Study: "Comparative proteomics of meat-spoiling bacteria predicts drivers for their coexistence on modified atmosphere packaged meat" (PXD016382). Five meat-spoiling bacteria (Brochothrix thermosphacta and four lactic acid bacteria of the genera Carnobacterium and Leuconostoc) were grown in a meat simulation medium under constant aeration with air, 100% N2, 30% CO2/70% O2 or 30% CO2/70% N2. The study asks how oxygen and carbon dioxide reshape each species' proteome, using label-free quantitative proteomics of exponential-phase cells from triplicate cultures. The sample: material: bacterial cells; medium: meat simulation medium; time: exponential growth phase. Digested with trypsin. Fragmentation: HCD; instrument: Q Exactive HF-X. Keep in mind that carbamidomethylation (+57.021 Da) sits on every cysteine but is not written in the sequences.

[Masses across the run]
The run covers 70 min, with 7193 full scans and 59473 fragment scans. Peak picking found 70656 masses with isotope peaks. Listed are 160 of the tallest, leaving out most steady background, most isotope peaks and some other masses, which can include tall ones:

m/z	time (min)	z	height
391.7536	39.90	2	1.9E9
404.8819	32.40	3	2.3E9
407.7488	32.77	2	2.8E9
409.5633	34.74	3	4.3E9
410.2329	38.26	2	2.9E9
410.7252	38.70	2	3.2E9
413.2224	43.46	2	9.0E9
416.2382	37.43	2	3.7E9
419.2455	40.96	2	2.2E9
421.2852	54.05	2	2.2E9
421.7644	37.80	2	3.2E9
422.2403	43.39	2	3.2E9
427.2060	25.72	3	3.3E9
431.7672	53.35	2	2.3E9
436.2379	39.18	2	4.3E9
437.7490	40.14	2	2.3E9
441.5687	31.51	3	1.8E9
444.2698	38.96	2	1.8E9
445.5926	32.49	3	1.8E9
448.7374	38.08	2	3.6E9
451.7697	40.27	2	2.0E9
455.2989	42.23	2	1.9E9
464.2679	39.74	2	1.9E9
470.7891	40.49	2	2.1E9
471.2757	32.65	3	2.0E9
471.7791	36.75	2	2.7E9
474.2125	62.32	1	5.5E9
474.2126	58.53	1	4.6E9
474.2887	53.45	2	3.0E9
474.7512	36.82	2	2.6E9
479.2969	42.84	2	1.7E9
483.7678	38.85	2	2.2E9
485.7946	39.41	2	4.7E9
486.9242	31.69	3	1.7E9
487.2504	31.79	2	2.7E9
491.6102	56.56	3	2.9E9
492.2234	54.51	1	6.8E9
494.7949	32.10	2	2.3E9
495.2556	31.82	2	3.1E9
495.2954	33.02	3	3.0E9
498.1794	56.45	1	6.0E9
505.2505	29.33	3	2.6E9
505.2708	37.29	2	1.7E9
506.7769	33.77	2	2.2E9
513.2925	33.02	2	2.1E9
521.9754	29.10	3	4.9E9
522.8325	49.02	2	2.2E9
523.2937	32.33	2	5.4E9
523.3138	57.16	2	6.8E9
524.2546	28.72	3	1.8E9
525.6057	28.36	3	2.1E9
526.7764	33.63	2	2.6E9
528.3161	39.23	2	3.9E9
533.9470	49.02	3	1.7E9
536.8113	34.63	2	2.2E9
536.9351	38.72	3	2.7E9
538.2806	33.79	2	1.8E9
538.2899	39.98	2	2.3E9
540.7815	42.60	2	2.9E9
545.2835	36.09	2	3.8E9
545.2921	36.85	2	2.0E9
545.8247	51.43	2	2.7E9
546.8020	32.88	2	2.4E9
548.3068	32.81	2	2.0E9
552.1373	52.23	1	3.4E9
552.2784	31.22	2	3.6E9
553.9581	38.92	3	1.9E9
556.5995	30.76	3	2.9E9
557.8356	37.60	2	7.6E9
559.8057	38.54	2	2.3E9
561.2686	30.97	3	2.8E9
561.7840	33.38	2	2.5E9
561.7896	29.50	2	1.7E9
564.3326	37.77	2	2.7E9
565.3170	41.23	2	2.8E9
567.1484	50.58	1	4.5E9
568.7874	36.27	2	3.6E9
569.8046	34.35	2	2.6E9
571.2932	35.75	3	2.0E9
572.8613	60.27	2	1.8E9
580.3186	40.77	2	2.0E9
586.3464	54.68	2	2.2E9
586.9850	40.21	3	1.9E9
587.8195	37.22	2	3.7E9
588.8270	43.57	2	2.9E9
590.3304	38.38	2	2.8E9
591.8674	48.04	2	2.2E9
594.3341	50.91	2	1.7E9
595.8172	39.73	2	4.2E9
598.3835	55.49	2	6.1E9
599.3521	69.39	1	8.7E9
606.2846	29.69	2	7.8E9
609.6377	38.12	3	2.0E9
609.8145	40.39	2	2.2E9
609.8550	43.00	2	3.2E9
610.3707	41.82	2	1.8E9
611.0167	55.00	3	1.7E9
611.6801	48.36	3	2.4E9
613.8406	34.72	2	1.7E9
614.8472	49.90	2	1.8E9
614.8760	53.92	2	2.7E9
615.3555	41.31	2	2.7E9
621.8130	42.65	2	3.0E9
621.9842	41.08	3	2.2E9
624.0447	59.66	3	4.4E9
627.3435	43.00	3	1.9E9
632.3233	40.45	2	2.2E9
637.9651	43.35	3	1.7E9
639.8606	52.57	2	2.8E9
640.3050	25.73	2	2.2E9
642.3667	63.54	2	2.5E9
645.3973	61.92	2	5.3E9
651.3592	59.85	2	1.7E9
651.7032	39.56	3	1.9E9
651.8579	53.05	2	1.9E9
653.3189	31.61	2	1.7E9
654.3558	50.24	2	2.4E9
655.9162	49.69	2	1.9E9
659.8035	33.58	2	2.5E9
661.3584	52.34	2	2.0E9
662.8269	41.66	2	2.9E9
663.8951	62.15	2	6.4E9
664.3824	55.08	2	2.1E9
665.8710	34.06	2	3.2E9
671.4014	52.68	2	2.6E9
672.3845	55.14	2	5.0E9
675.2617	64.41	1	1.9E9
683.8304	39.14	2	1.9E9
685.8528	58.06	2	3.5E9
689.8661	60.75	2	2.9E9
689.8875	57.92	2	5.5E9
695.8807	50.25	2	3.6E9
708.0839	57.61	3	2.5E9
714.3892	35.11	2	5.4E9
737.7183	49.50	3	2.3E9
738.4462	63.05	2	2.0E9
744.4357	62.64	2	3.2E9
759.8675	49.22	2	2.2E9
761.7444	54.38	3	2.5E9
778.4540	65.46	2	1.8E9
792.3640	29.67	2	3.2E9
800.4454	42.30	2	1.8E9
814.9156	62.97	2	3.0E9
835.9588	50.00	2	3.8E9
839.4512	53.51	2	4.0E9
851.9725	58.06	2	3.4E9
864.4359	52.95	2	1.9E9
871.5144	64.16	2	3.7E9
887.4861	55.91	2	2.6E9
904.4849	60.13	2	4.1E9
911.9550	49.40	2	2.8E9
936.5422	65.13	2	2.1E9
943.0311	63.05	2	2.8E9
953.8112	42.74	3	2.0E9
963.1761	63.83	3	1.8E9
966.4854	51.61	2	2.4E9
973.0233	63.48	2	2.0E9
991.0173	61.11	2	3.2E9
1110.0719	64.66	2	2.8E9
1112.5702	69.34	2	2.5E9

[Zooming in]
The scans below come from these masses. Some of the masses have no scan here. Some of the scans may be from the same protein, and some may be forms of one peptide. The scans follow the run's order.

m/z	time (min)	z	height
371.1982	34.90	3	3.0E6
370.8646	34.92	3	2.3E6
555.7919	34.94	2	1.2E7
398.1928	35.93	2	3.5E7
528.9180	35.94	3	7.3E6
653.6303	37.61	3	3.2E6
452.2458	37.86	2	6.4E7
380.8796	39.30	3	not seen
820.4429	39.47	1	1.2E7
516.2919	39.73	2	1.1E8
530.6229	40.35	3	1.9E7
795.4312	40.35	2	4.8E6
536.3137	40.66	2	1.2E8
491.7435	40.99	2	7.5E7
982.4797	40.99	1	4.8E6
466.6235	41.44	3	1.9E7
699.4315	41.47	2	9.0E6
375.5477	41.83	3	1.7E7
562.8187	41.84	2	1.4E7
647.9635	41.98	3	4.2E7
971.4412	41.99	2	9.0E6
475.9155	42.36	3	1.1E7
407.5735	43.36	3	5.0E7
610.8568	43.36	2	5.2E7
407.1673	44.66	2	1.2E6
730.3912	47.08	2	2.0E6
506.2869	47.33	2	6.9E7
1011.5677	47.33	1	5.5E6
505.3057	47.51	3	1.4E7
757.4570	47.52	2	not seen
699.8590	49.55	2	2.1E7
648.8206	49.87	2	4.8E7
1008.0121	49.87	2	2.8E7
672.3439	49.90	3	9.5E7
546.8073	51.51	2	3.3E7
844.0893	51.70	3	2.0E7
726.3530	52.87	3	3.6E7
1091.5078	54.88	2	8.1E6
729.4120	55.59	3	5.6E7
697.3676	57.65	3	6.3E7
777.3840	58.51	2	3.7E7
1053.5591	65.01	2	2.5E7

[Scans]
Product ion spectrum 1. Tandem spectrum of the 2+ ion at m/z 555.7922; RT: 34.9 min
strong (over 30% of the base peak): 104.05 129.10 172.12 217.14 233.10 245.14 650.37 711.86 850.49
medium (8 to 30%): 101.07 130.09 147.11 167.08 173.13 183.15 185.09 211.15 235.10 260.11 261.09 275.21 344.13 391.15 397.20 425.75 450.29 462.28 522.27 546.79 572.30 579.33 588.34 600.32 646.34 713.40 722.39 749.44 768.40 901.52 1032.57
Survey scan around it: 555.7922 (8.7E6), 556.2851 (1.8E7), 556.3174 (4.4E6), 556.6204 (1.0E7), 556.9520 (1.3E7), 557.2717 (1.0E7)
First choice: EMTVAEFRK - almost certain
Source protein: Isoleucine--tRNA ligase (ileS, A0A7Z8CYC5)
Fragment annotation:
| m/z | ion |
|---|---|
| 650.37 | y5 |
| 129.10 | y1-H2O |
| 104.05 | M immonium |
| 850.49 | y7 |
| 233.10 | a2 |
| 344.13 | b3-H2O |
| 749.44 | y6 |
| 147.11 | y1 |
| 579.33 | y4 |
| 450.29 | y3 |
| 546.79 | parent-H2O++ |
| 261.09 | b2 |
| 425.75 | y7++ |
| 130.09 | y1-NH3 |

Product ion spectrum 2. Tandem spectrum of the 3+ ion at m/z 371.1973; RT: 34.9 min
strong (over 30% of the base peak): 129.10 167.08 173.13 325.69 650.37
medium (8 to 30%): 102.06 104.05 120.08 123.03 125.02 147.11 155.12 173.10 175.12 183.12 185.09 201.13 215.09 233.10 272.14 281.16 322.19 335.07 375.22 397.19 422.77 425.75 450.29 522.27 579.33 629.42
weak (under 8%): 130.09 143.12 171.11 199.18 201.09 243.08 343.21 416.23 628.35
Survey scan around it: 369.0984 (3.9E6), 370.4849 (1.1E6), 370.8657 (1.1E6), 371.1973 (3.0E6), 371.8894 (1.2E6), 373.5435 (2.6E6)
First choice: EMTVAEFRK at M+1 - almost certain
Source protein: Isoleucine--tRNA ligase (ileS, A0A7Z8CYC5)
Fragment annotation:
| m/z | ion |
|---|---|
| 650.37 | y5 |
| 325.69 | y5++ |
| 129.10 | y1-H2O |
| 450.29 | y3 |
| 579.33 | y4 |
| 425.75 | y7++ |
| 375.22 | y6++ |
| 102.06 | a1 |
| 147.11 | y1 |
| 233.10 | a2 |
| 104.05 | M immonium |
| 120.08 | F immonium |
| 281.16 | y4-H2O++ |
| 243.08 | b2-H2O |
| 130.09 | y1-NH3 |

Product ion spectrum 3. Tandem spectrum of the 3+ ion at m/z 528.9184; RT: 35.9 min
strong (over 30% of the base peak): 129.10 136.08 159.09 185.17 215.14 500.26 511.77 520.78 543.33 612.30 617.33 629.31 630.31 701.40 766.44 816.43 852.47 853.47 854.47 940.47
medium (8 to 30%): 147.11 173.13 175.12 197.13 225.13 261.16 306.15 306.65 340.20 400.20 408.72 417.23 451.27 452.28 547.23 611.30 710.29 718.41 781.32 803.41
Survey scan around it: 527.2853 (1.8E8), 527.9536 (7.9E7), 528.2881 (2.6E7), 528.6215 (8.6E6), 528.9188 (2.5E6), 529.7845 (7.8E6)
First choice: KCEEYAWEQVNK at M+1 - highly likely
Source protein: Isoleucine--tRNA ligase (ileS, A0A7Z8CYC5)
Fragment annotation:
| m/z | ion |
|---|---|
| 159.09 | W immonium |
| 136.08 | Y immonium |
| 129.10 | y1-H2O |
| 617.33 | y5 |
| 147.11 | y1 |
| 261.16 | y2 |
| 547.23 | b4 |
| 781.32 | b6 |
| 710.29 | b5 |
| 803.41 | y6 |

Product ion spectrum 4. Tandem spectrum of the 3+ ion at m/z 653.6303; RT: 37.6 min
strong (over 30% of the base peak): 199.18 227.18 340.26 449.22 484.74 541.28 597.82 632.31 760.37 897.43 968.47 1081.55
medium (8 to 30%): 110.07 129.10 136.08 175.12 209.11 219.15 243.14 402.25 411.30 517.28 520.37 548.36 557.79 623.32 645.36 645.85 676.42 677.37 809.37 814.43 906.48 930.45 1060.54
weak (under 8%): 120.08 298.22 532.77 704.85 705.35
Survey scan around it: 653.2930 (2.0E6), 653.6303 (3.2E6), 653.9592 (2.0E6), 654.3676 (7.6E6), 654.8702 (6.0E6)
First choice: GSEM(ox)EYMTAQHPLYER at M+1 - highly likely
Source protein: Isoleucine--tRNA ligase (ileS, A0A7Z8CYC5)
Fragment annotation:
| m/z | ion |
|---|---|
| 449.22 | y3-H2O |
| 760.37 | y12-H2O++ |
| 677.37 | y5 |
| 110.07 | H immonium |
| 175.12 | y1 |
| 623.32 | y10++ |
| 136.08 | Y immonium |
| 814.43 | y6 |
| 705.35 | y11++ iso1 |
| 704.85 | y11++ |

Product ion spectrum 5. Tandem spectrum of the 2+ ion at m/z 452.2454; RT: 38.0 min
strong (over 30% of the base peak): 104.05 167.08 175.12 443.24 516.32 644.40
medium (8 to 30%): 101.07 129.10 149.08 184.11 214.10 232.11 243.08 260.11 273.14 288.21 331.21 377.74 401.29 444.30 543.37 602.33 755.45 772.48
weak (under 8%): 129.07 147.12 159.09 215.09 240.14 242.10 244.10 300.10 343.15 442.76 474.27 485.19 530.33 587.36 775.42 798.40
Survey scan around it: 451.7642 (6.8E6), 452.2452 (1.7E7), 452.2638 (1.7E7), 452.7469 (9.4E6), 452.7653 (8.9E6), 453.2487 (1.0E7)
First choice: QMGADIIR - highly likely; QMGADILR - less likely
Mass alone cannot separate the I and L versions.
Source protein: Isoleucine--tRNA ligase (ileS, A0A7Z8CYC5)
Fragment annotation under the best match:
| m/z | ion |
|---|---|
| 104.05 | M immonium |
| 443.24 | parent-H2O++ |
| 175.12 | y1 |
| 516.32 | y4 |
| 243.08 | b2-NH3 |
| 260.11 | b2 |
| 288.21 | y2 |
| 401.29 | y3 |
| 101.07 | a1 |
| 232.11 | a2 |
| 775.42 | y7 |
| 300.10 | b3-NH3 |
| 485.19 | b5-H2O |
| 242.10 | b2-H2O |
| 244.10 | GAD internal |
| 129.07 | GA internal |
| 587.36 | y5 |
Probable second peptide in the scan: MQTVIGVR/2 at m/z 452.26, with y3 331.21, y4 444.30, y5 543.37, y7 772.48

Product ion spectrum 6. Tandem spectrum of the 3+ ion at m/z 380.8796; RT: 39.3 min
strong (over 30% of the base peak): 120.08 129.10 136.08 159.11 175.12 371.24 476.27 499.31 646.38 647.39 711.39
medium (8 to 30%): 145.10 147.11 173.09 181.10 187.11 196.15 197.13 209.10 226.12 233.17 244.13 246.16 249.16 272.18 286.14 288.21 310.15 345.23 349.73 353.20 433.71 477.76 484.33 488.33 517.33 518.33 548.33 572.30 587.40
First choice: SVDKYLM(ox)IR - almost certain
Source protein: Isoleucine--tRNA ligase (ileS, A0A7Z8CYC5)
Fragment annotation:
| m/z | ion |
|---|---|
| 159.11 | a2 |
| 136.08 | Y immonium |
| 175.12 | y1 |
| 711.39 | y5 |
| 548.33 | y4 |
| 288.21 | y2 |
| 484.33 | y4-CH4SO |
| 477.76 | y7++ |
| 187.11 | b2 |

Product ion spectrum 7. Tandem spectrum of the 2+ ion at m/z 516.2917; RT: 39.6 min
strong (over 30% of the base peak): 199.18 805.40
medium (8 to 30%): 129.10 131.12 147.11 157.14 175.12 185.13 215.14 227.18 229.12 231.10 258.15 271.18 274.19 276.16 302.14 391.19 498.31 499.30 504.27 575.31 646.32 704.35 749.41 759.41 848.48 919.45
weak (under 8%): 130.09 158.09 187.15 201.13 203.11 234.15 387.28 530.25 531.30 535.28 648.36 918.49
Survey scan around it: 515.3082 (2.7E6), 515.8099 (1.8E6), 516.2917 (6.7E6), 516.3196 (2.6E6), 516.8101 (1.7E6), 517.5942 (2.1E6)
First choice: LITEALDEK - almost certain
Source protein: Isoleucine--tRNA ligase (ileS, A0A7Z8CYC5)
Fragment annotation:
| m/z | ion |
|---|---|
| 199.18 | a2 |
| 805.40 | y7 |
| 575.31 | y5 |
| 227.18 | b2 |
| 276.16 | y2 |
| 391.19 | y3 |
| 129.10 | y1-H2O |
| 302.14 | TEA internal |
| 258.15 | y2-H2O |
| 231.10 | TE internal |
| 215.14 | IT internal |
| 704.35 | y6 |
| 147.11 | y1 |
| 229.12 | LD internal |
| 504.27 | y4 |
| 187.15 | IT-CO internal |
| 918.49 | y8 |
| 201.13 | LD-CO internal |
| 203.11 | TE-CO internal |
| 130.09 | y1-NH3 |
Probable second peptide in the scan: AIVTLTAESK/2 at m/z 516.81, with b2 185.13, y2 234.15, y5 535.28, y6 648.36, y7 749.41, y8 848.48

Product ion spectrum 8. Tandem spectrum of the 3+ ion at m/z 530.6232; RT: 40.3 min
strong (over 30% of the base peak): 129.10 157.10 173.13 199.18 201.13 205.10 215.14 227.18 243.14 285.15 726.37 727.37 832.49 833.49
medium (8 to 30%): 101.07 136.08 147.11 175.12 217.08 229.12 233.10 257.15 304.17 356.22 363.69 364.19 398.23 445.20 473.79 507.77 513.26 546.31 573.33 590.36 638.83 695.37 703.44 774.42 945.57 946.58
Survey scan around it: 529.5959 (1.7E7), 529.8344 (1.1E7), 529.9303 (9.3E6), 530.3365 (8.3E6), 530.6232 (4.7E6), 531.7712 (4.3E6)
First choice: TVLSQGMVLDGEGRK - highly likely
Source protein: Isoleucine--tRNA ligase (ileS, A0A7Z8CYC5)
Fragment annotation:
| m/z | ion |
|---|---|
| 173.13 | a2 |
| 201.13 | b2 |
| 129.10 | y1-H2O |
| 101.07 | Q immonium |
| 147.11 | y1 |
| 695.37 | y13++ |
| 774.42 | y7 |
| 546.31 | y5 |
| 638.83 | y12++ |
Probable second peptide in the scan: ILEISDLKK/2 at m/z 529.84, with b2 227.18, b3 356.22, y5 590.36, y6 703.44, y7 832.49, y8 945.57

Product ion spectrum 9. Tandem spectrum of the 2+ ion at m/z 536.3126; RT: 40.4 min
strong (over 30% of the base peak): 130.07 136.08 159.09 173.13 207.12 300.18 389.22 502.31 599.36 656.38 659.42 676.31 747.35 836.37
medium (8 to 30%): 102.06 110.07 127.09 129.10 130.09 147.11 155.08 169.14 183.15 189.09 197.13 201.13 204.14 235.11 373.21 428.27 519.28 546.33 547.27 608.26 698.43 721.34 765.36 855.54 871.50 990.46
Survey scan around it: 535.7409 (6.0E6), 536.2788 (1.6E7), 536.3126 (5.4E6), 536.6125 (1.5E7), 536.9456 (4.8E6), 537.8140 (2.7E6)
First choice: SIGNTILPEK - highly likely
Source protein: Isoleucine--tRNA ligase (ileS, A0A7Z8CYC5)
Fragment annotation:
| m/z | ion |
|---|---|
| 173.13 | a2 |
| 147.11 | y1 |
| 201.13 | b2 |
| 373.21 | y3 |
| 871.50 | y8 |
| 130.09 | y1-NH3 |

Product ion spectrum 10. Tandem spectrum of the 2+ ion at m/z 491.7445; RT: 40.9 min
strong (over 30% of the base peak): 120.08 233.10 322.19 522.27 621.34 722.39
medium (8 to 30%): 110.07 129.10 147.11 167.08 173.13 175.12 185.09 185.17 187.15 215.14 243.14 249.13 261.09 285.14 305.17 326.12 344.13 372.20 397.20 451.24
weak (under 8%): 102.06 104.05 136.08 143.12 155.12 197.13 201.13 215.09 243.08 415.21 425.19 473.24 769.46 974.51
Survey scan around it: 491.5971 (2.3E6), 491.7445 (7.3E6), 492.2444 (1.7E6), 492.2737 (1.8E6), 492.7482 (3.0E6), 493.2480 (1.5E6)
Compared with scan 1, the neutral mass is about 128.10 Da lighter. Shared peaks include that scan's b2. Moved by the same mass: scan 1's y3 to 322.19 (y2 here), y4 to 451.24 (y3 here), y5 to 522.27 (y4 here), y6 to 621.34 (y5 here), y7 to 722.39 (y6 here).
First choice: EMTVAEFR - almost certain
Source protein: Isoleucine--tRNA ligase (ileS, A0A7Z8CYC5)
Fragment annotation:
| m/z | ion |
|---|---|
| 522.27 | y4 |
| 722.39 | y6 |
| 120.08 | F immonium |
| 322.19 | y2 |
| 621.34 | y5 |
| 233.10 | a2 |
| 173.13 | TV-CO internal |
| 344.13 | b3-H2O |
| 451.24 | y3 |
| 175.12 | y1 |
| 261.09 | b2 |
| 305.17 | y2-NH3 |
| 243.08 | b2-H2O |
| 201.13 | TV internal |
| 102.06 | a1 |
| 104.05 | M immonium |

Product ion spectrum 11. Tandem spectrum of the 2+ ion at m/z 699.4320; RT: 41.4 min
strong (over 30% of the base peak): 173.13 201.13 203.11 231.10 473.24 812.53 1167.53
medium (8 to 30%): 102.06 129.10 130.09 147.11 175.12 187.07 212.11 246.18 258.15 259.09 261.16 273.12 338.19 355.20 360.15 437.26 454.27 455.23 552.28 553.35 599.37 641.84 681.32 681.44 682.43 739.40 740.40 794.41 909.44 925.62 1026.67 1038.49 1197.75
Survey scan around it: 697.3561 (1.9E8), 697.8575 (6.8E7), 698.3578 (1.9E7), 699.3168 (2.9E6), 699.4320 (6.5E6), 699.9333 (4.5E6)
First choice: SIGNTILPEKVVK - almost certain
Source protein: Isoleucine--tRNA ligase (ileS, A0A7Z8CYC5)
Fragment annotation:
| m/z | ion |
|---|---|
| 173.13 | a2 |
| 473.24 | b5 |
| 812.53 | y7 |
| 201.13 | b2 |
| 147.11 | y1 |
| 599.37 | y11++ |
| 925.62 | y8 |
| 129.10 | y1-H2O |
| 455.23 | b5-H2O |
| 1026.67 | y9 |
| 273.12 | GNT internal |
| 454.27 | PEKV internal |
| 355.20 | PEK internal |
| 258.15 | b3 |
| 681.44 | y6-H2O |
| 246.18 | y2 |
| 130.09 | y1-NH3 |
| 102.06 | E immonium |
Probable second peptide in the scan: TEEEDLEDVYR/2 at m/z 699.32, with y1 175.12, b2 231.10, y2 338.19, b3 360.15, y4 552.28, y6 794.41, y7 909.44, y8 1038.49, y9 1167.53

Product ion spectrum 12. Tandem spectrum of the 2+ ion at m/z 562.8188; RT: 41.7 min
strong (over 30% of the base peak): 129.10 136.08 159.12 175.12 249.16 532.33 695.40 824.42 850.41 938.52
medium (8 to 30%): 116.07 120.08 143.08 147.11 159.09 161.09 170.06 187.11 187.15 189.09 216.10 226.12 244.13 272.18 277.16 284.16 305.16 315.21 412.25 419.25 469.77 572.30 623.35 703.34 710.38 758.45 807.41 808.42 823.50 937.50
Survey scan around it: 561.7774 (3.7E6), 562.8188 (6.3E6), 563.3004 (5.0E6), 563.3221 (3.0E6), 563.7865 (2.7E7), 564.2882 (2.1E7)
Against scan 6, the neutral mass is about 15.99 Da lighter. Recurring here: scan 6's b2 and y1. Moved by the same mass, divided by the ion's charge: scan 6's y4 to 532.33, y5 to 695.40, y7++ to 469.77.
First choice: SVDKYLMIR - almost certain
Source protein: Isoleucine--tRNA ligase (ileS, A0A7Z8CYC5)
Fragment annotation:
| m/z | ion |
|---|---|
| 159.12 | a2 |
| 695.40 | y5 |
| 136.08 | Y immonium |
| 938.52 | y7 |
| 249.16 | YL-CO internal |
| 532.33 | y4 |
| 175.12 | y1 |
| 244.13 | DK internal |
| 187.11 | b2 |
| 823.50 | y6 |
| 469.77 | y7++ |
| 277.16 | YL internal |
| 419.25 | y3 |
| 412.25 | y6++ |

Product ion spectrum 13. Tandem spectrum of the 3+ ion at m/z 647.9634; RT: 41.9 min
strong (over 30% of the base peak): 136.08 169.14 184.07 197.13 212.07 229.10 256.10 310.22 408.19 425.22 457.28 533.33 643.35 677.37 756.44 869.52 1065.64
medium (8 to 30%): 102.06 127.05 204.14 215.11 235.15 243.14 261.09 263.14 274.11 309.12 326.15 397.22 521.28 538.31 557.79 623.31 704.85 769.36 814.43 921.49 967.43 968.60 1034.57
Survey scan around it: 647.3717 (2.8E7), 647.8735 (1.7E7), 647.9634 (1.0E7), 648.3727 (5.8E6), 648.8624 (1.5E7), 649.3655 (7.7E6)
First choice: GSEMEYMTAQHPLYER - highly likely
Source protein: Isoleucine--tRNA ligase (ileS, A0A7Z8CYC5)
Fragment annotation:
| m/z | ion |
|---|---|
| 677.37 | y5 |
| 256.10 | b3-H2O |
| 136.08 | Y immonium |
| 814.43 | y6 |
| 704.85 | y11++ |
| 102.06 | E immonium |
| 274.11 | b3 |
| 623.31 | y10++ |
| 557.79 | y9++ |
| 127.05 | b2-H2O |
| 769.36 | y12++ |
Probable second peptide in the scan: NNPVLIGEPGVGK/2 at m/z 647.37, with y2 204.14, b2 229.10, b3 326.15, b4 425.22, y5 457.28, b5 538.31, y7 643.35, y8 756.44, y9 869.52, y11 1065.64

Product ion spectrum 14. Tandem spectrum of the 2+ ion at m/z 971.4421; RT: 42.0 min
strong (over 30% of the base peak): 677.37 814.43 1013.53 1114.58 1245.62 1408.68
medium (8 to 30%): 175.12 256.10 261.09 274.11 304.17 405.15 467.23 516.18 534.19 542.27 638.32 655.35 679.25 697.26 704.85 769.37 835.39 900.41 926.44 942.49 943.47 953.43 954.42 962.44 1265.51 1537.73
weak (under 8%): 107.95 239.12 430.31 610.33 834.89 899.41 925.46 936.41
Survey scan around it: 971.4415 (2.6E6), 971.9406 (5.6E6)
The same neutral mass as scan 13, in a different charge state and at about the same time. Shared peaks include scan 13's b3, y5, y6, y11++ and y12++.
First choice: GSEMEYMTAQHPLYER - almost certain
Source protein: Isoleucine--tRNA ligase (ileS, A0A7Z8CYC5)
Fragment annotation:
| m/z | ion |
|---|---|
| 677.37 | y5 |
| 1114.58 | y9 |
| 814.43 | y6 |
| 1245.62 | y10 |
| 1013.53 | y8 |
| 1408.68 | y11 |
| 942.49 | y7 |
| 274.11 | b3 |
| 256.10 | b3-H2O |
| 175.12 | y1 |
| 1265.51 | b11 |
| 704.85 | y11++ |
| 534.19 | b5 |
| 467.23 | y3 |
| 1537.73 | y12 |
| 962.44 | parent-H2O++ |
| 304.17 | y2 |
| 697.26 | b6 |
| 405.15 | b4 |
| 516.18 | b5-H2O |
| 261.09 | EM internal |
| 769.37 | y12++ |
| 679.25 | b6-H2O |
| 835.39 | y13++ iso1 |
| 834.89 | y13++ |
| 899.41 | y14++ |

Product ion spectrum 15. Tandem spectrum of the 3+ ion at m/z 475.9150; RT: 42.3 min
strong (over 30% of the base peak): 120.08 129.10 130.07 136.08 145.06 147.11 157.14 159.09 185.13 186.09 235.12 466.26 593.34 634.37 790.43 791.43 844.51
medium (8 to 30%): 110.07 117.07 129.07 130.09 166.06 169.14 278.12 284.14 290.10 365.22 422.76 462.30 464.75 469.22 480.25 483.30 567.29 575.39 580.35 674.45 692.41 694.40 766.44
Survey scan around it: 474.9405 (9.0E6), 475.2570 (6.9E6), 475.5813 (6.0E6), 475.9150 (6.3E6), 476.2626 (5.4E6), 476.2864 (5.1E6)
First choice: SGSSDFPIEVMKK at M+1 - highly likely
Source protein: Oligopeptidase F (pepF, A0A5F0MEF8)
Fragment annotation:
| m/z | ion |
|---|---|
| 129.10 | y1-H2O |
| 120.08 | F immonium |
| 844.51 | y7 |
| 147.11 | y1 |
| 145.06 | b2 |
| 634.37 | y5 |
| 117.07 | a2 |
| 422.76 | y7++ |
| 130.09 | y1-NH3 |
| 365.22 | y6-H2O++ |
| 290.10 | SSD internal |

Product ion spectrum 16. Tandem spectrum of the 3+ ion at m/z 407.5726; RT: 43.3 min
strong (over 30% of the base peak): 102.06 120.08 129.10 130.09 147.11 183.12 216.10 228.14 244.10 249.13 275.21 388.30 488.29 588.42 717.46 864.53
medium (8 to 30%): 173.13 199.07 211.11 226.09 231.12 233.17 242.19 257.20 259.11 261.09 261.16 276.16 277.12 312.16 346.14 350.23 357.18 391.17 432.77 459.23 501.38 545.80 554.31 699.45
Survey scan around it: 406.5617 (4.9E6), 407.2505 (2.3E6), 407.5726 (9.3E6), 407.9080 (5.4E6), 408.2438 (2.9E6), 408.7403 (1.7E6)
First choice: LNEFESLIKK - almost certain
Source protein: Oligopeptidase F (pepF, A0A5F0MEF8)
Fragment annotation:
| m/z | ion |
|---|---|
| 129.10 | y1-H2O |
| 120.08 | F immonium |
| 147.11 | y1 |
| 588.42 | y5 |
| 275.21 | y2 |
| 864.53 | y7 |
| 717.46 | y6 |
| 488.29 | y8-H2O++ |
| 102.06 | E immonium |
| 216.10 | NE-CO internal |
| 130.09 | y1-NH3 |
| 244.10 | NE internal |
| 388.30 | y3 |
| 228.14 | b2 |
| 249.13 | EF-CO internal |
| 545.80 | y9-NH3++ |
| 350.23 | y6-H2O++ |
| 211.11 | b2-NH3 |
| 242.19 | IK internal |
| 554.31 | y9++ |
| 226.09 | NE-H2O internal |
| 277.12 | EF internal |
| 432.77 | y7++ |
| 501.38 | y4 |
| 257.20 | y2-H2O |
| 699.45 | y6-H2O |
| 391.17 | NEF internal |
| 259.11 | EF-H2O internal |
| 357.18 | b3 |

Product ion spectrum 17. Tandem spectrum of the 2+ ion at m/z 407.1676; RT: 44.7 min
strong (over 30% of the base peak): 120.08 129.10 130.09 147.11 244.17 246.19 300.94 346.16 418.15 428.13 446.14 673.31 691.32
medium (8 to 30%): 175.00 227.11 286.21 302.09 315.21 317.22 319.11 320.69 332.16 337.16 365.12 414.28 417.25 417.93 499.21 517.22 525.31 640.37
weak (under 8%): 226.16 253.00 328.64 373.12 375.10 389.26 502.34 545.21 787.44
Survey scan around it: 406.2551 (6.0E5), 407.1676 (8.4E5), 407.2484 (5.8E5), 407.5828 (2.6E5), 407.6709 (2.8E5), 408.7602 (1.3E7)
First choice: no reliable match

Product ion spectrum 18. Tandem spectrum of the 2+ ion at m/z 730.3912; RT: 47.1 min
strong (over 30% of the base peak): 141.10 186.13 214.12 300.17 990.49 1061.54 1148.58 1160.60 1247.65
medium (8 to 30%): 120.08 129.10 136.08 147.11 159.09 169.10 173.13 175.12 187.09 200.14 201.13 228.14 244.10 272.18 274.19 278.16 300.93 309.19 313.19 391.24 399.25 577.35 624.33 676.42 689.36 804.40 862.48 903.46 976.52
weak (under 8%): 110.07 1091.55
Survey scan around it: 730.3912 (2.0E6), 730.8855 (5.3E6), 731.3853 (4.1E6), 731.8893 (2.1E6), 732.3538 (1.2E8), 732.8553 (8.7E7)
First choice: LWVASVDTQADVR - almost certain
Source protein: Isoleucine--tRNA ligase (ileS, A0A7Z8CYC5)
Fragment annotation:
| m/z | ion |
|---|---|
| 300.17 | b2 |
| 1061.54 | y10 |
| 1160.60 | y11 |
| 990.49 | y9 |
| 272.18 | a2 |
| 274.19 | y2 |
| 804.40 | y7 |
| 689.36 | y6 |
| 399.25 | b3 |
| 175.12 | y1 |
| 903.46 | y8 |
| 159.09 | W immonium |
Probable second peptide in the scan: NVVGDNGEVSVLMK/2 at m/z 730.89, with y1 147.11, b2 214.12, y2 278.16, b3 313.19, y3 391.24, y5 577.35, y6 676.42, y8 862.48, y9 976.52, y10 1091.55, y11 1148.58, y12 1247.65

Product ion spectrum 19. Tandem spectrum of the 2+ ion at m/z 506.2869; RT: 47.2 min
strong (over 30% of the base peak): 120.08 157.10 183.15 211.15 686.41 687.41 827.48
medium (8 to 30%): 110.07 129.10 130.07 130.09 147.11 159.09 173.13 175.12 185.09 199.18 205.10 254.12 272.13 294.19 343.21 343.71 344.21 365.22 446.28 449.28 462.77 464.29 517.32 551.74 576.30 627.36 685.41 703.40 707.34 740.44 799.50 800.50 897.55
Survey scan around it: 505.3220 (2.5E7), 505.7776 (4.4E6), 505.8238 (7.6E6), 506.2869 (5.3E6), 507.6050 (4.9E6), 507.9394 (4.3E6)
First choice: SPSIYVAFK - almost certain
Source protein: Isoleucine--tRNA ligase (ileS, A0A7Z8CYC5)
Fragment annotation:
| m/z | ion |
|---|---|
| 120.08 | F immonium |
| 157.10 | a2 |
| 827.48 | y7 |
| 185.09 | b2 |
| 627.36 | y5 |
| 462.77 | y8++ |
| 129.10 | y1-H2O |
| 365.22 | y3 |
| 147.11 | y1 |
| 294.19 | y2 |
| 740.44 | y6 |
| 254.12 | b3-H2O |
| 464.29 | y4 |
| 272.13 | b3 |
| 130.09 | y1-NH3 |

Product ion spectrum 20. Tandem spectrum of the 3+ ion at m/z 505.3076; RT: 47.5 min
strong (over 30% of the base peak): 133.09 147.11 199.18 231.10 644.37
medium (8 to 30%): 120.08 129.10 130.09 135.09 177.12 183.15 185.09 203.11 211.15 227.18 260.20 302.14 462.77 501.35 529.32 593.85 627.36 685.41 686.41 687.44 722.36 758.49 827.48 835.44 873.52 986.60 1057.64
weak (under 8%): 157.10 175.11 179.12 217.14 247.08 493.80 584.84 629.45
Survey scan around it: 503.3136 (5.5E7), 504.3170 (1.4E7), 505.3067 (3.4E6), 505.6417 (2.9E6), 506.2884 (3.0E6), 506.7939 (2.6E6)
Relative to scan 7, this peptide measures about 482.33 Da heavier. Shared peaks include that scan's b2 and y1. Moved by the same mass: that scan's y2 to 758.49 (y7 here), y3 to 873.52 (y8 here), y4 to 986.60 (y9 here), y5 to 1057.64 (y10 here).
First choice: LITEALDEKGALLK - almost certain
Source protein: Isoleucine--tRNA ligase (ileS, A0A7Z8CYC5)
Fragment annotation:
| m/z | ion |
|---|---|
| 199.18 | a2 |
| 644.37 | y12++ |
| 231.10 | TE internal |
| 147.11 | y1 |
| 529.32 | y10++ |
| 203.11 | TE-CO internal |
| 302.14 | TEA internal |
| 129.10 | y1-H2O |
| 873.52 | y8 |
| 227.18 | b2 |
| 130.09 | y1-NH3 |
| 1057.64 | y10 |
| 260.20 | y2 |
| 986.60 | y9 |
| 501.35 | y5 |
| 758.49 | y7 |
| 593.85 | y11++ |
| 493.80 | y9++ |
| 629.45 | y6 |
| 584.84 | y11-H2O++ |

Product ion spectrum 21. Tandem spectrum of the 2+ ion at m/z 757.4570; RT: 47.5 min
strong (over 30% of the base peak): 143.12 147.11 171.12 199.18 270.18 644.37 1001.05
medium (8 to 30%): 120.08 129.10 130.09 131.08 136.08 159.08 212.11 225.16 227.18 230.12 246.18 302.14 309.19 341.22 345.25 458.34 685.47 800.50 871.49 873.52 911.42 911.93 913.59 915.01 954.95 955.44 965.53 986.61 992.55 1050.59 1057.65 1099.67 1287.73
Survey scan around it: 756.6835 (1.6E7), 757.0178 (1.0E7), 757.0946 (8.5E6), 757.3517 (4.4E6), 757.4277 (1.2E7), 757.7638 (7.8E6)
The same neutral mass as scan 20, in a different charge state and at about the same time. The peaks in common include scan 20's b2, y1, y8, y9, y10 and y12++.
First choice: LITEALDEKGALLK - about even
Source protein: Isoleucine--tRNA ligase (ileS, A0A7Z8CYC5), if the peptide is right
Fragment annotation:
| m/z | ion |
|---|---|
| 199.18 | a2 |
| 147.11 | y1 |
| 644.37 | y12++ |
| 227.18 | b2 |
| 129.10 | y1-H2O |
| 1287.73 | y12 |
| 986.61 | y9 |
| 1057.65 | y10 |
| 873.52 | y8 |
| 130.09 | y1-NH3 |
| 302.14 | TEA internal |
Probable second peptide in the scan: AVVATSAEEANKNAIDGGILVVK/3 at m/z 757.09, with b2 171.12, y2 246.18, b3 270.18, b4 341.22, y3 345.25, y4 458.34, y7 685.47, y8 800.50, y9 913.59

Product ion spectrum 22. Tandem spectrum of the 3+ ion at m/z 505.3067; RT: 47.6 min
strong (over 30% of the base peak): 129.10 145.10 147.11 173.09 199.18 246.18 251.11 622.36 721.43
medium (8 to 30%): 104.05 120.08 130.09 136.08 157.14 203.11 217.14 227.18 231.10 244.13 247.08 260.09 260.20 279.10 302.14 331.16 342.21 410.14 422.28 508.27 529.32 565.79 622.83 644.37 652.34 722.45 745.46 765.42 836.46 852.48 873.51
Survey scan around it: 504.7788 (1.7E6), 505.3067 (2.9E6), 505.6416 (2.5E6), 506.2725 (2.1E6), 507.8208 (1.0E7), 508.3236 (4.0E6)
Same precursor as scan 20 and at about the same time. Recurring here: that scan's b2, y1, y2, y8, y10++ and y12++.
First choice: LITEALDEKGALLK - highly likely
Source protein: Isoleucine--tRNA ligase (ileS, A0A7Z8CYC5)
Fragment annotation:
| m/z | ion |
|---|---|
| 199.18 | a2 |
| 147.11 | y1 |
| 129.10 | y1-H2O |
| 644.37 | y12++ |
| 227.18 | b2 |
| 130.09 | y1-NH3 |
| 529.32 | y10++ |
| 260.20 | y2 |
| 302.14 | TEA internal |
| 873.51 | y8 |

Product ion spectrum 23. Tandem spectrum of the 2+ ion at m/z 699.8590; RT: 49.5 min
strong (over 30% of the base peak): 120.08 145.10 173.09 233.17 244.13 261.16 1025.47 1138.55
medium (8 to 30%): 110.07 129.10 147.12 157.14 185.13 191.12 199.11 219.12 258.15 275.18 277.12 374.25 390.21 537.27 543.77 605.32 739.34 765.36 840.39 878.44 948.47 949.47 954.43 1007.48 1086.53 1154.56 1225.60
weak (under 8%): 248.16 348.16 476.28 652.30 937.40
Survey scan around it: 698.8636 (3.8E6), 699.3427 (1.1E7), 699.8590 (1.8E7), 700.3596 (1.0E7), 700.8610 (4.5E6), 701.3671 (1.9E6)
First choice: FLLANTSDFDQK - almost certain
Source protein: Isoleucine--tRNA ligase (ileS, A0A7Z8CYC5)
Fragment annotation:
| m/z | ion |
|---|---|
| 233.17 | a2 |
| 261.16 | b2 |
| 120.08 | F immonium |
| 1025.47 | y9 |
| 1138.55 | y10 |
| 954.43 | y8 |
| 374.25 | b3 |
| 275.18 | y2 |
| 739.34 | y6 |
| 840.39 | y7 |
| 537.27 | y4 |
| 390.21 | y3 |
| 258.15 | y2-NH3 |
| 147.12 | y1 |
| 157.14 | LA-CO internal |
| 129.10 | y1-H2O |
| 185.13 | LA internal |
| 937.40 | y8-NH3 |
| 652.30 | y5 |

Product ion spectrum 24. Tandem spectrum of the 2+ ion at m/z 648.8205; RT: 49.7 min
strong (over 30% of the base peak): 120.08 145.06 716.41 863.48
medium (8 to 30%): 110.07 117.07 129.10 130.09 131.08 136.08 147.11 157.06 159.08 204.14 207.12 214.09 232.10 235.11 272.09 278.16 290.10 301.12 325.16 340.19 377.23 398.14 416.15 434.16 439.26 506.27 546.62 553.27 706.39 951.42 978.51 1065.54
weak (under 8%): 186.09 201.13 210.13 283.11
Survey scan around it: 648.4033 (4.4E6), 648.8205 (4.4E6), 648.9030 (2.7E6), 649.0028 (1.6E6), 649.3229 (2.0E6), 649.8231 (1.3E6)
First choice: SGSSDFPIEVMK - almost certain
Source protein: Oligopeptidase F (pepF, A0A5F0MEF8)
Fragment annotation:
| m/z | ion |
|---|---|
| 716.41 | y6 |
| 120.08 | F immonium |
| 863.48 | y7 |
| 145.06 | b2 |
| 147.11 | y1 |
| 129.10 | y1-H2O |
| 278.16 | y2 |
| 978.51 | y8 |
| 439.26 | PIEV internal |
| 232.10 | b3 |
| 340.19 | PIE internal |
| 1065.54 | y9 |
| 377.23 | y3 |
| 416.15 | b5-H2O |
| 506.27 | y4 |
| 272.09 | SSD-H2O internal |
| 130.09 | y1-NH3 |
| 214.09 | b3-H2O |
| 290.10 | SSD internal |
| 117.07 | a2 |
| 301.12 | b4-H2O |
| 434.16 | b5 |

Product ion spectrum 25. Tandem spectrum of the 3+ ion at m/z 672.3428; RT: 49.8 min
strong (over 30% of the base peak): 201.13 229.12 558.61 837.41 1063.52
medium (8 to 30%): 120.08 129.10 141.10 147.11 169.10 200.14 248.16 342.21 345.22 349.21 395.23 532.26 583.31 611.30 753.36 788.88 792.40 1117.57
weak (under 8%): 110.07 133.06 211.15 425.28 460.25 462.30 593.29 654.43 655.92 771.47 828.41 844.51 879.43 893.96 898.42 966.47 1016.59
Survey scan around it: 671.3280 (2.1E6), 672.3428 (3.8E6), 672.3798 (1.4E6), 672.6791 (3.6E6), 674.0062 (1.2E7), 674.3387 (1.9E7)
First choice: DLLPAGFTHPSSPNGEFTK - almost certain
Source protein: Isoleucine--tRNA ligase (ileS, A0A7Z8CYC5)
Fragment annotation:
| m/z | ion |
|---|---|
| 229.12 | b2 |
| 201.13 | a2 |
| 837.41 | y16++ |
| 1063.52 | y10 |
| 558.61 | y16+++ |
| 611.30 | PAGFTH internal |
| 120.08 | F immonium |
| 788.88 | y15++ |
| 753.36 | y14++ |
| 147.11 | y1 |
| 248.16 | y2 |
| 129.10 | y1-H2O |
| 342.21 | b3 |
| 532.26 | y10++ |
| 792.40 | y7 |
| 141.10 | PA-CO internal |
| 395.23 | y3 |
| 169.10 | PA internal |
| 828.41 | y16-H2O++ |
| 110.07 | H immonium |
| 211.15 | LP internal |
| 966.47 | y9 |
| 879.43 | y8 |
| 893.96 | y17++ |

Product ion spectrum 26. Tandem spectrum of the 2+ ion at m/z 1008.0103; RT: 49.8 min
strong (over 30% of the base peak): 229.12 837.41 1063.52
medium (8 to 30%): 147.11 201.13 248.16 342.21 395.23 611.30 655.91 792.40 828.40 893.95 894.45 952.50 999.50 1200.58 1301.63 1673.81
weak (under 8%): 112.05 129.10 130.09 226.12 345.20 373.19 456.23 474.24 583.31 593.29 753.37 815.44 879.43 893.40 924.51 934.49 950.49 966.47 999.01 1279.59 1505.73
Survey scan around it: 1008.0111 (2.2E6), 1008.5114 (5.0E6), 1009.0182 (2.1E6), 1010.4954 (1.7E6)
The same neutral mass as scan 25, at another charge and at about the same time. Shared peaks include scan 25's y3, y7, y8, y9, y10, y14++, y16++ and y17++.
First choice: DLLPAGFTHPSSPNGEFTK - almost certain
Source protein: Isoleucine--tRNA ligase (ileS, A0A7Z8CYC5)
Fragment annotation:
| m/z | ion |
|---|---|
| 837.41 | y16++ |
| 229.12 | b2 |
| 1063.52 | y10 |
| 201.13 | a2 |
| 1673.81 | y16 |
| 611.30 | PAGFTH internal |
| 894.45 | y17++ iso1 |
| 395.23 | y3 |
| 248.16 | y2 |
| 792.40 | y7 |
| 893.95 | y17++ |
| 342.21 | b3 |
| 1200.58 | y11 |
| 952.50 | b9 |
| 1301.63 | y12 |
| 999.50 | parent-NH3++ |
| 828.40 | y16-H2O++ |
| 147.11 | y1 |
| 753.37 | y14++ |
| 226.12 | PAG internal |
| 474.24 | PAGFT internal |
| 879.43 | y8 |
| 934.49 | b9-H2O |
| 1505.73 | y14 |
| 129.10 | y1-H2O |
| 373.19 | PAGF internal |
| 966.47 | y9 |
| 999.01 | parent-H2O++ |
| 815.44 | b8 |
| 924.51 | a9 |
| 130.09 | y1-NH3 |
| 950.49 | y18++ |

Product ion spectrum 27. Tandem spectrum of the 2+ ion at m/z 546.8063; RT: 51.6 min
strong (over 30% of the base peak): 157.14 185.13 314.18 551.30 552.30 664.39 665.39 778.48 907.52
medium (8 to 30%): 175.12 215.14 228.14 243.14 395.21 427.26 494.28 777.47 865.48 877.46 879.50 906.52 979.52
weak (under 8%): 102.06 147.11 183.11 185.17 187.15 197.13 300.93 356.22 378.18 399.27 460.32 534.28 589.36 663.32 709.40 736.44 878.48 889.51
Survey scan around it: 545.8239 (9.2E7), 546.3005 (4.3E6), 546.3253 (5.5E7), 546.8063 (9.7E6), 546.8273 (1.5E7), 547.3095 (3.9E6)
Against scan 16, this peptide measures about 128.10 Da lighter. Recurring here: scan 16's b2 and y1. Shifted by that mass: scan 16's y5 to 460.32 (y4 here), y6 to 589.36 (y5 here), y7 to 736.44 (y6 here).
First choice: LNEFESLIK - highly likely
Source protein: Oligopeptidase F (pepF, A0A5F0MEF8)
Fragment annotation:
| m/z | ion |
|---|---|
| 979.52 | y8 |
| 865.48 | y7 |
| 228.14 | b2 |
| 589.36 | y5 |
| 736.44 | y6 |
| 147.11 | y1 |
| 102.06 | E immonium |
| 460.32 | y4 |
Probable second peptide in the scan: ALELIGVGYR/2 at m/z 545.82, with y1 175.12, b2 185.13, b3 314.18, y3 395.21, b4 427.26, y4 494.28, y5 551.30, y6 664.39, y7 777.47, y8 906.52

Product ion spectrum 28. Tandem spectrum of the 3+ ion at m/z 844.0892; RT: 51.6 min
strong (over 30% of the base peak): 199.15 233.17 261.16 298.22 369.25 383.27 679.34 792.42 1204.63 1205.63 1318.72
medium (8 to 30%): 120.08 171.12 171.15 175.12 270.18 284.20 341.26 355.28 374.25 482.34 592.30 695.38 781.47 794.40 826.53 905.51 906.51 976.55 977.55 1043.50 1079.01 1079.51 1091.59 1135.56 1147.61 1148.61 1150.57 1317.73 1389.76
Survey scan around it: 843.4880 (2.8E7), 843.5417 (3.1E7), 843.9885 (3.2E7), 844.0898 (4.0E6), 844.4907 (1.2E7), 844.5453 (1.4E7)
First choice: FLLANTSDFDQKADAVDYNNLR - highly likely
Source protein: Isoleucine--tRNA ligase (ileS, A0A7Z8CYC5)
Fragment annotation:
| m/z | ion |
|---|---|
| 233.17 | a2 |
| 261.16 | b2 |
| 120.08 | F immonium |
| 1079.51 | y9 |
| 794.40 | y6 |
| 1079.01 | y19++ |
| 175.12 | y1 |
| 374.25 | b3 |
| 1135.56 | y20++ |
| 1150.57 | y10 |
| 1043.50 | y18++ |
Probable second peptide in the scan: VVVALGGNAILSTDASAK/2 at m/z 843.49, with b2 199.15, b3 298.22, b4 369.25, b5 482.34, y6 592.30, y7 679.34, b9 781.47, y8 792.42, y9 905.51, y10 976.55, y12 1147.61, y13 1204.63, y14 1317.73

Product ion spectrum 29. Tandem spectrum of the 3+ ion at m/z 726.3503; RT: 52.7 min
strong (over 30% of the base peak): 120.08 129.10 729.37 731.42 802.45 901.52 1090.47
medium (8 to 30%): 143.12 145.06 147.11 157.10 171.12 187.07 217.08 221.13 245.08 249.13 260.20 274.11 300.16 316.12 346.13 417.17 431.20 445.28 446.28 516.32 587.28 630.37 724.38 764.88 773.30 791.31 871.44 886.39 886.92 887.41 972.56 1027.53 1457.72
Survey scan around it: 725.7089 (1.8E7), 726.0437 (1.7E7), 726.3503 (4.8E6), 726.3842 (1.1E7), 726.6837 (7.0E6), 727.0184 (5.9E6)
First choice: GVFTDEAPGFEGVFYDKGNK - highly likely
Source protein: a variant or close relative of Isoleucine--tRNA ligase (ileS, A0A7Z8CYC5)
Fragment annotation:
| m/z | ion |
|---|---|
| 120.08 | F immonium |
| 729.37 | y13++ |
| 129.10 | a2 |
| 871.44 | y7 |
| 1457.72 | y13 |
| 157.10 | b2 |
| 764.88 | y14++ |
| 1027.53 | y9 |
| 147.11 | y1 |
| 446.28 | y4 |
| 346.13 | TDE internal |
| 886.92 | y16++ |
| 417.17 | TDEA internal |
| 431.20 | PGFE internal |
| 724.38 | y6 |
| 316.12 | DEA internal |
Probable second peptide in the scan: SGETEDATIADIAVATNAGQIK/3 at m/z 725.71, with b2 145.06, y2 260.20, b3 274.11, y4 445.28, y5 516.32, y6 630.37, y7 731.42, b8 791.31, y8 802.45, y9 901.52, y10 972.56, b11 1090.47

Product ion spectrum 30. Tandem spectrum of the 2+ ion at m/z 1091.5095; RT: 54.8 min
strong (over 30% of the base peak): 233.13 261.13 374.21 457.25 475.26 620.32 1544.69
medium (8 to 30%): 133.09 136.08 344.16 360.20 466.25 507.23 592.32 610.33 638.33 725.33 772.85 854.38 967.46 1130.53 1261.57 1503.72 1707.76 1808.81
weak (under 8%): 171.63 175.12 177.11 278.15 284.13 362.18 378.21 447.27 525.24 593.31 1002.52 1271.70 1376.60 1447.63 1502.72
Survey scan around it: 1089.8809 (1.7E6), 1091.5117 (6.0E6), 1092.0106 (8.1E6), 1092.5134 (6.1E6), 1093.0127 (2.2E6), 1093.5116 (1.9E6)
First choice: PYLTYPADMYLEGSDQYR - almost certain
Source protein: Isoleucine--tRNA ligase (ileS, A0A7Z8CYC5)
Fragment annotation:
| m/z | ion |
|---|---|
| 1544.69 | y13 |
| 261.13 | b2 |
| 233.13 | a2 |
| 374.21 | b3 |
| 457.25 | b4-H2O |
| 620.32 | b5-H2O |
| 475.26 | b4 |
| 610.33 | a5 |
| 638.33 | b5 |
| 466.25 | y3 |
| 725.33 | y6 |
| 854.38 | y7 |
| 1261.57 | y10 |
| 136.08 | Y immonium |
| 1707.76 | y14 |
| 967.46 | y8 |
| 1130.53 | y9 |
| 360.20 | YLT-H2O internal |
| 1808.81 | y15 |
| 772.85 | y13++ |
| 344.16 | TYP-H2O internal |
| 378.21 | YLT internal |
| 1447.63 | y12 |
| 1376.60 | y11 |
| 362.18 | TYP internal |
| 175.12 | y1 |
| 284.13 | PAD internal |
| 447.27 | a4 |

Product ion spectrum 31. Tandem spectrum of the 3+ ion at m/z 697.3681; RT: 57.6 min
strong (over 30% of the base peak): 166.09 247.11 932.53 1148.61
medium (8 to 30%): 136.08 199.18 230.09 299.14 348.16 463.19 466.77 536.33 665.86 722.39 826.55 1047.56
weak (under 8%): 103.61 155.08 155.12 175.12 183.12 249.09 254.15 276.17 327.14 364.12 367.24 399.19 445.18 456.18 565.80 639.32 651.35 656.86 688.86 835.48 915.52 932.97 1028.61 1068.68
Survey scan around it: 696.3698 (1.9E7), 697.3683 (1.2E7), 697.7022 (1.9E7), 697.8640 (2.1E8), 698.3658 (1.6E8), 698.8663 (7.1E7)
First choice: ILNNEEHALENYLNYLK - about even
Source protein: Oligopeptidase F (pepF, A0A5F0MEF8), if the peptide is right
Fragment annotation:
| m/z | ion |
|---|---|
| 136.08 | Y immonium |
| 199.18 | a2 |
| 639.32 | b11++ |

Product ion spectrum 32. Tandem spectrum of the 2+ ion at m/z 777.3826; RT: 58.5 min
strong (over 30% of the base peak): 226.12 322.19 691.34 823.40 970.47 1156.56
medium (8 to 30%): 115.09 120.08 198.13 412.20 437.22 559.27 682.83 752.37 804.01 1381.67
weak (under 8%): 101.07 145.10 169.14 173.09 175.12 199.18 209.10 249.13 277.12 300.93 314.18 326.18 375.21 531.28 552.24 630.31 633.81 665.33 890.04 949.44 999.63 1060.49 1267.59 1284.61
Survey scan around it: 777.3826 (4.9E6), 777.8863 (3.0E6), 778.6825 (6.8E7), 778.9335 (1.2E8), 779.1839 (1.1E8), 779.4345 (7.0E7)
First choice: ATPQWFASIDDFR - almost certain
Source protein: Isoleucine--tRNA ligase (ileS, A0A7Z8CYC5)
Fragment annotation:
| m/z | ion |
|---|---|
| 226.12 | PQ internal |
| 1156.56 | y9 |
| 322.19 | y2 |
| 970.47 | y8 |
| 691.34 | y11++ |
| 823.40 | y7 |
| 412.20 | y7++ |
| 752.37 | y6 |
| 120.08 | F immonium |
| 198.13 | PQ-CO internal |
| 682.83 | y11-NH3++ |
| 437.22 | y3 |
| 559.27 | PQWF internal |
| 1381.67 | y11 |
| 173.09 | b2 |
| 633.81 | y10-H2O++ |
| 665.33 | y5 |
| 552.24 | y4 |
| 145.10 | a2 |
| 1284.61 | y10 |
| 175.12 | y1 |
| 1267.59 | y10-NH3 |
| 101.07 | Q immonium |
| 630.31 | PQWFA internal |

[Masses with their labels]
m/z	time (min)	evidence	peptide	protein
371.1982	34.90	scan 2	EMTVAEFRK at M+1	ileS
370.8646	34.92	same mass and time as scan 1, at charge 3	EMTVAEFRK	ileS
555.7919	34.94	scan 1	EMTVAEFRK	ileS
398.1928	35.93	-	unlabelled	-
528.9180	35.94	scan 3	KCEEYAWEQVNK at M+1	ileS
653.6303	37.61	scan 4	GSEM(ox)EYMTAQHPLYER at M+1	ileS
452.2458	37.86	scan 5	QMGADIIR	ileS
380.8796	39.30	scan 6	SVDKYLM(ox)IR	ileS
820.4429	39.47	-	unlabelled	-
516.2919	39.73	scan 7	LITEALDEK	ileS
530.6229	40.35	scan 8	TVLSQGMVLDGEGRK	ileS
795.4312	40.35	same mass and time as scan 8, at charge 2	TVLSQGMVLDGEGRK	ileS
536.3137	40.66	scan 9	SIGNTILPEK	ileS
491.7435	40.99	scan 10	EMTVAEFR	ileS
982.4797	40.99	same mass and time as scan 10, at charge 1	EMTVAEFR	ileS
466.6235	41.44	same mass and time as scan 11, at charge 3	SIGNTILPEKVVK	ileS
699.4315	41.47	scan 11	SIGNTILPEKVVK	ileS
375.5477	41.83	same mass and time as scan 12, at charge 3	SVDKYLMIR	ileS
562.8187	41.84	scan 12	SVDKYLMIR	ileS
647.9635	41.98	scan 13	GSEMEYMTAQHPLYER	ileS
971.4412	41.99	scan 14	GSEMEYMTAQHPLYER	ileS
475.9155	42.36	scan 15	SGSSDFPIEVMKK at M+1	pepF
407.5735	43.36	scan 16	LNEFESLIKK	pepF
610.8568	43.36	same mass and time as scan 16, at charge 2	LNEFESLIKK	pepF
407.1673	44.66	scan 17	unlabelled	-
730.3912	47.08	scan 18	LWVASVDTQADVR	ileS
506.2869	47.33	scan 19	SPSIYVAFK	ileS
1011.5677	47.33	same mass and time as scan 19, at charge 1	SPSIYVAFK	ileS
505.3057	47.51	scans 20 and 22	LITEALDEKGALLK	ileS
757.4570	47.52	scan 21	LITEALDEKGALLK (uncertain)	ileS, if the peptide is right
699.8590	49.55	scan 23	FLLANTSDFDQK	ileS
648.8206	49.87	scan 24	SGSSDFPIEVMK	pepF
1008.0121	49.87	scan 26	DLLPAGFTHPSSPNGEFTK	ileS
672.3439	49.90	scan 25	DLLPAGFTHPSSPNGEFTK	ileS
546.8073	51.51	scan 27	LNEFESLIK	pepF
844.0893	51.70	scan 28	FLLANTSDFDQKADAVDYNNLR	ileS
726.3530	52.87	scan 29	GVFTDEAPGFEGVFYDKGNK	a variant or close relative of ileS
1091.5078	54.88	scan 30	PYLTYPADMYLEGSDQYR	ileS
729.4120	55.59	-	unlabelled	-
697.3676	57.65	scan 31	ILNNEEHALENYLNYLK (uncertain)	pepF, if the peptide is right
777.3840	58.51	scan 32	ATPQWFASIDDFR	ileS
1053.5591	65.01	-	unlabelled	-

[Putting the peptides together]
- Scans 1, 2, 3, 4, 5, 6, 7, 8, 9, 10, 11, 12, 13, 14, 18, 19, 20, 22, 23, 25, 26, 28, 29, 30 and 32: 19 peptides of Isoleucine--tRNA ligase (ileS, A0A7Z8CYC5) or of its close relatives. Scan 21 may belong here too.
- Scans 15, 16, 24 and 27: 4 peptides of Oligopeptidase F (pepF, A0A5F0MEF8). These scans cover residues 559-571 and 593-602 of its 602 residues. Scan 31 may belong here too.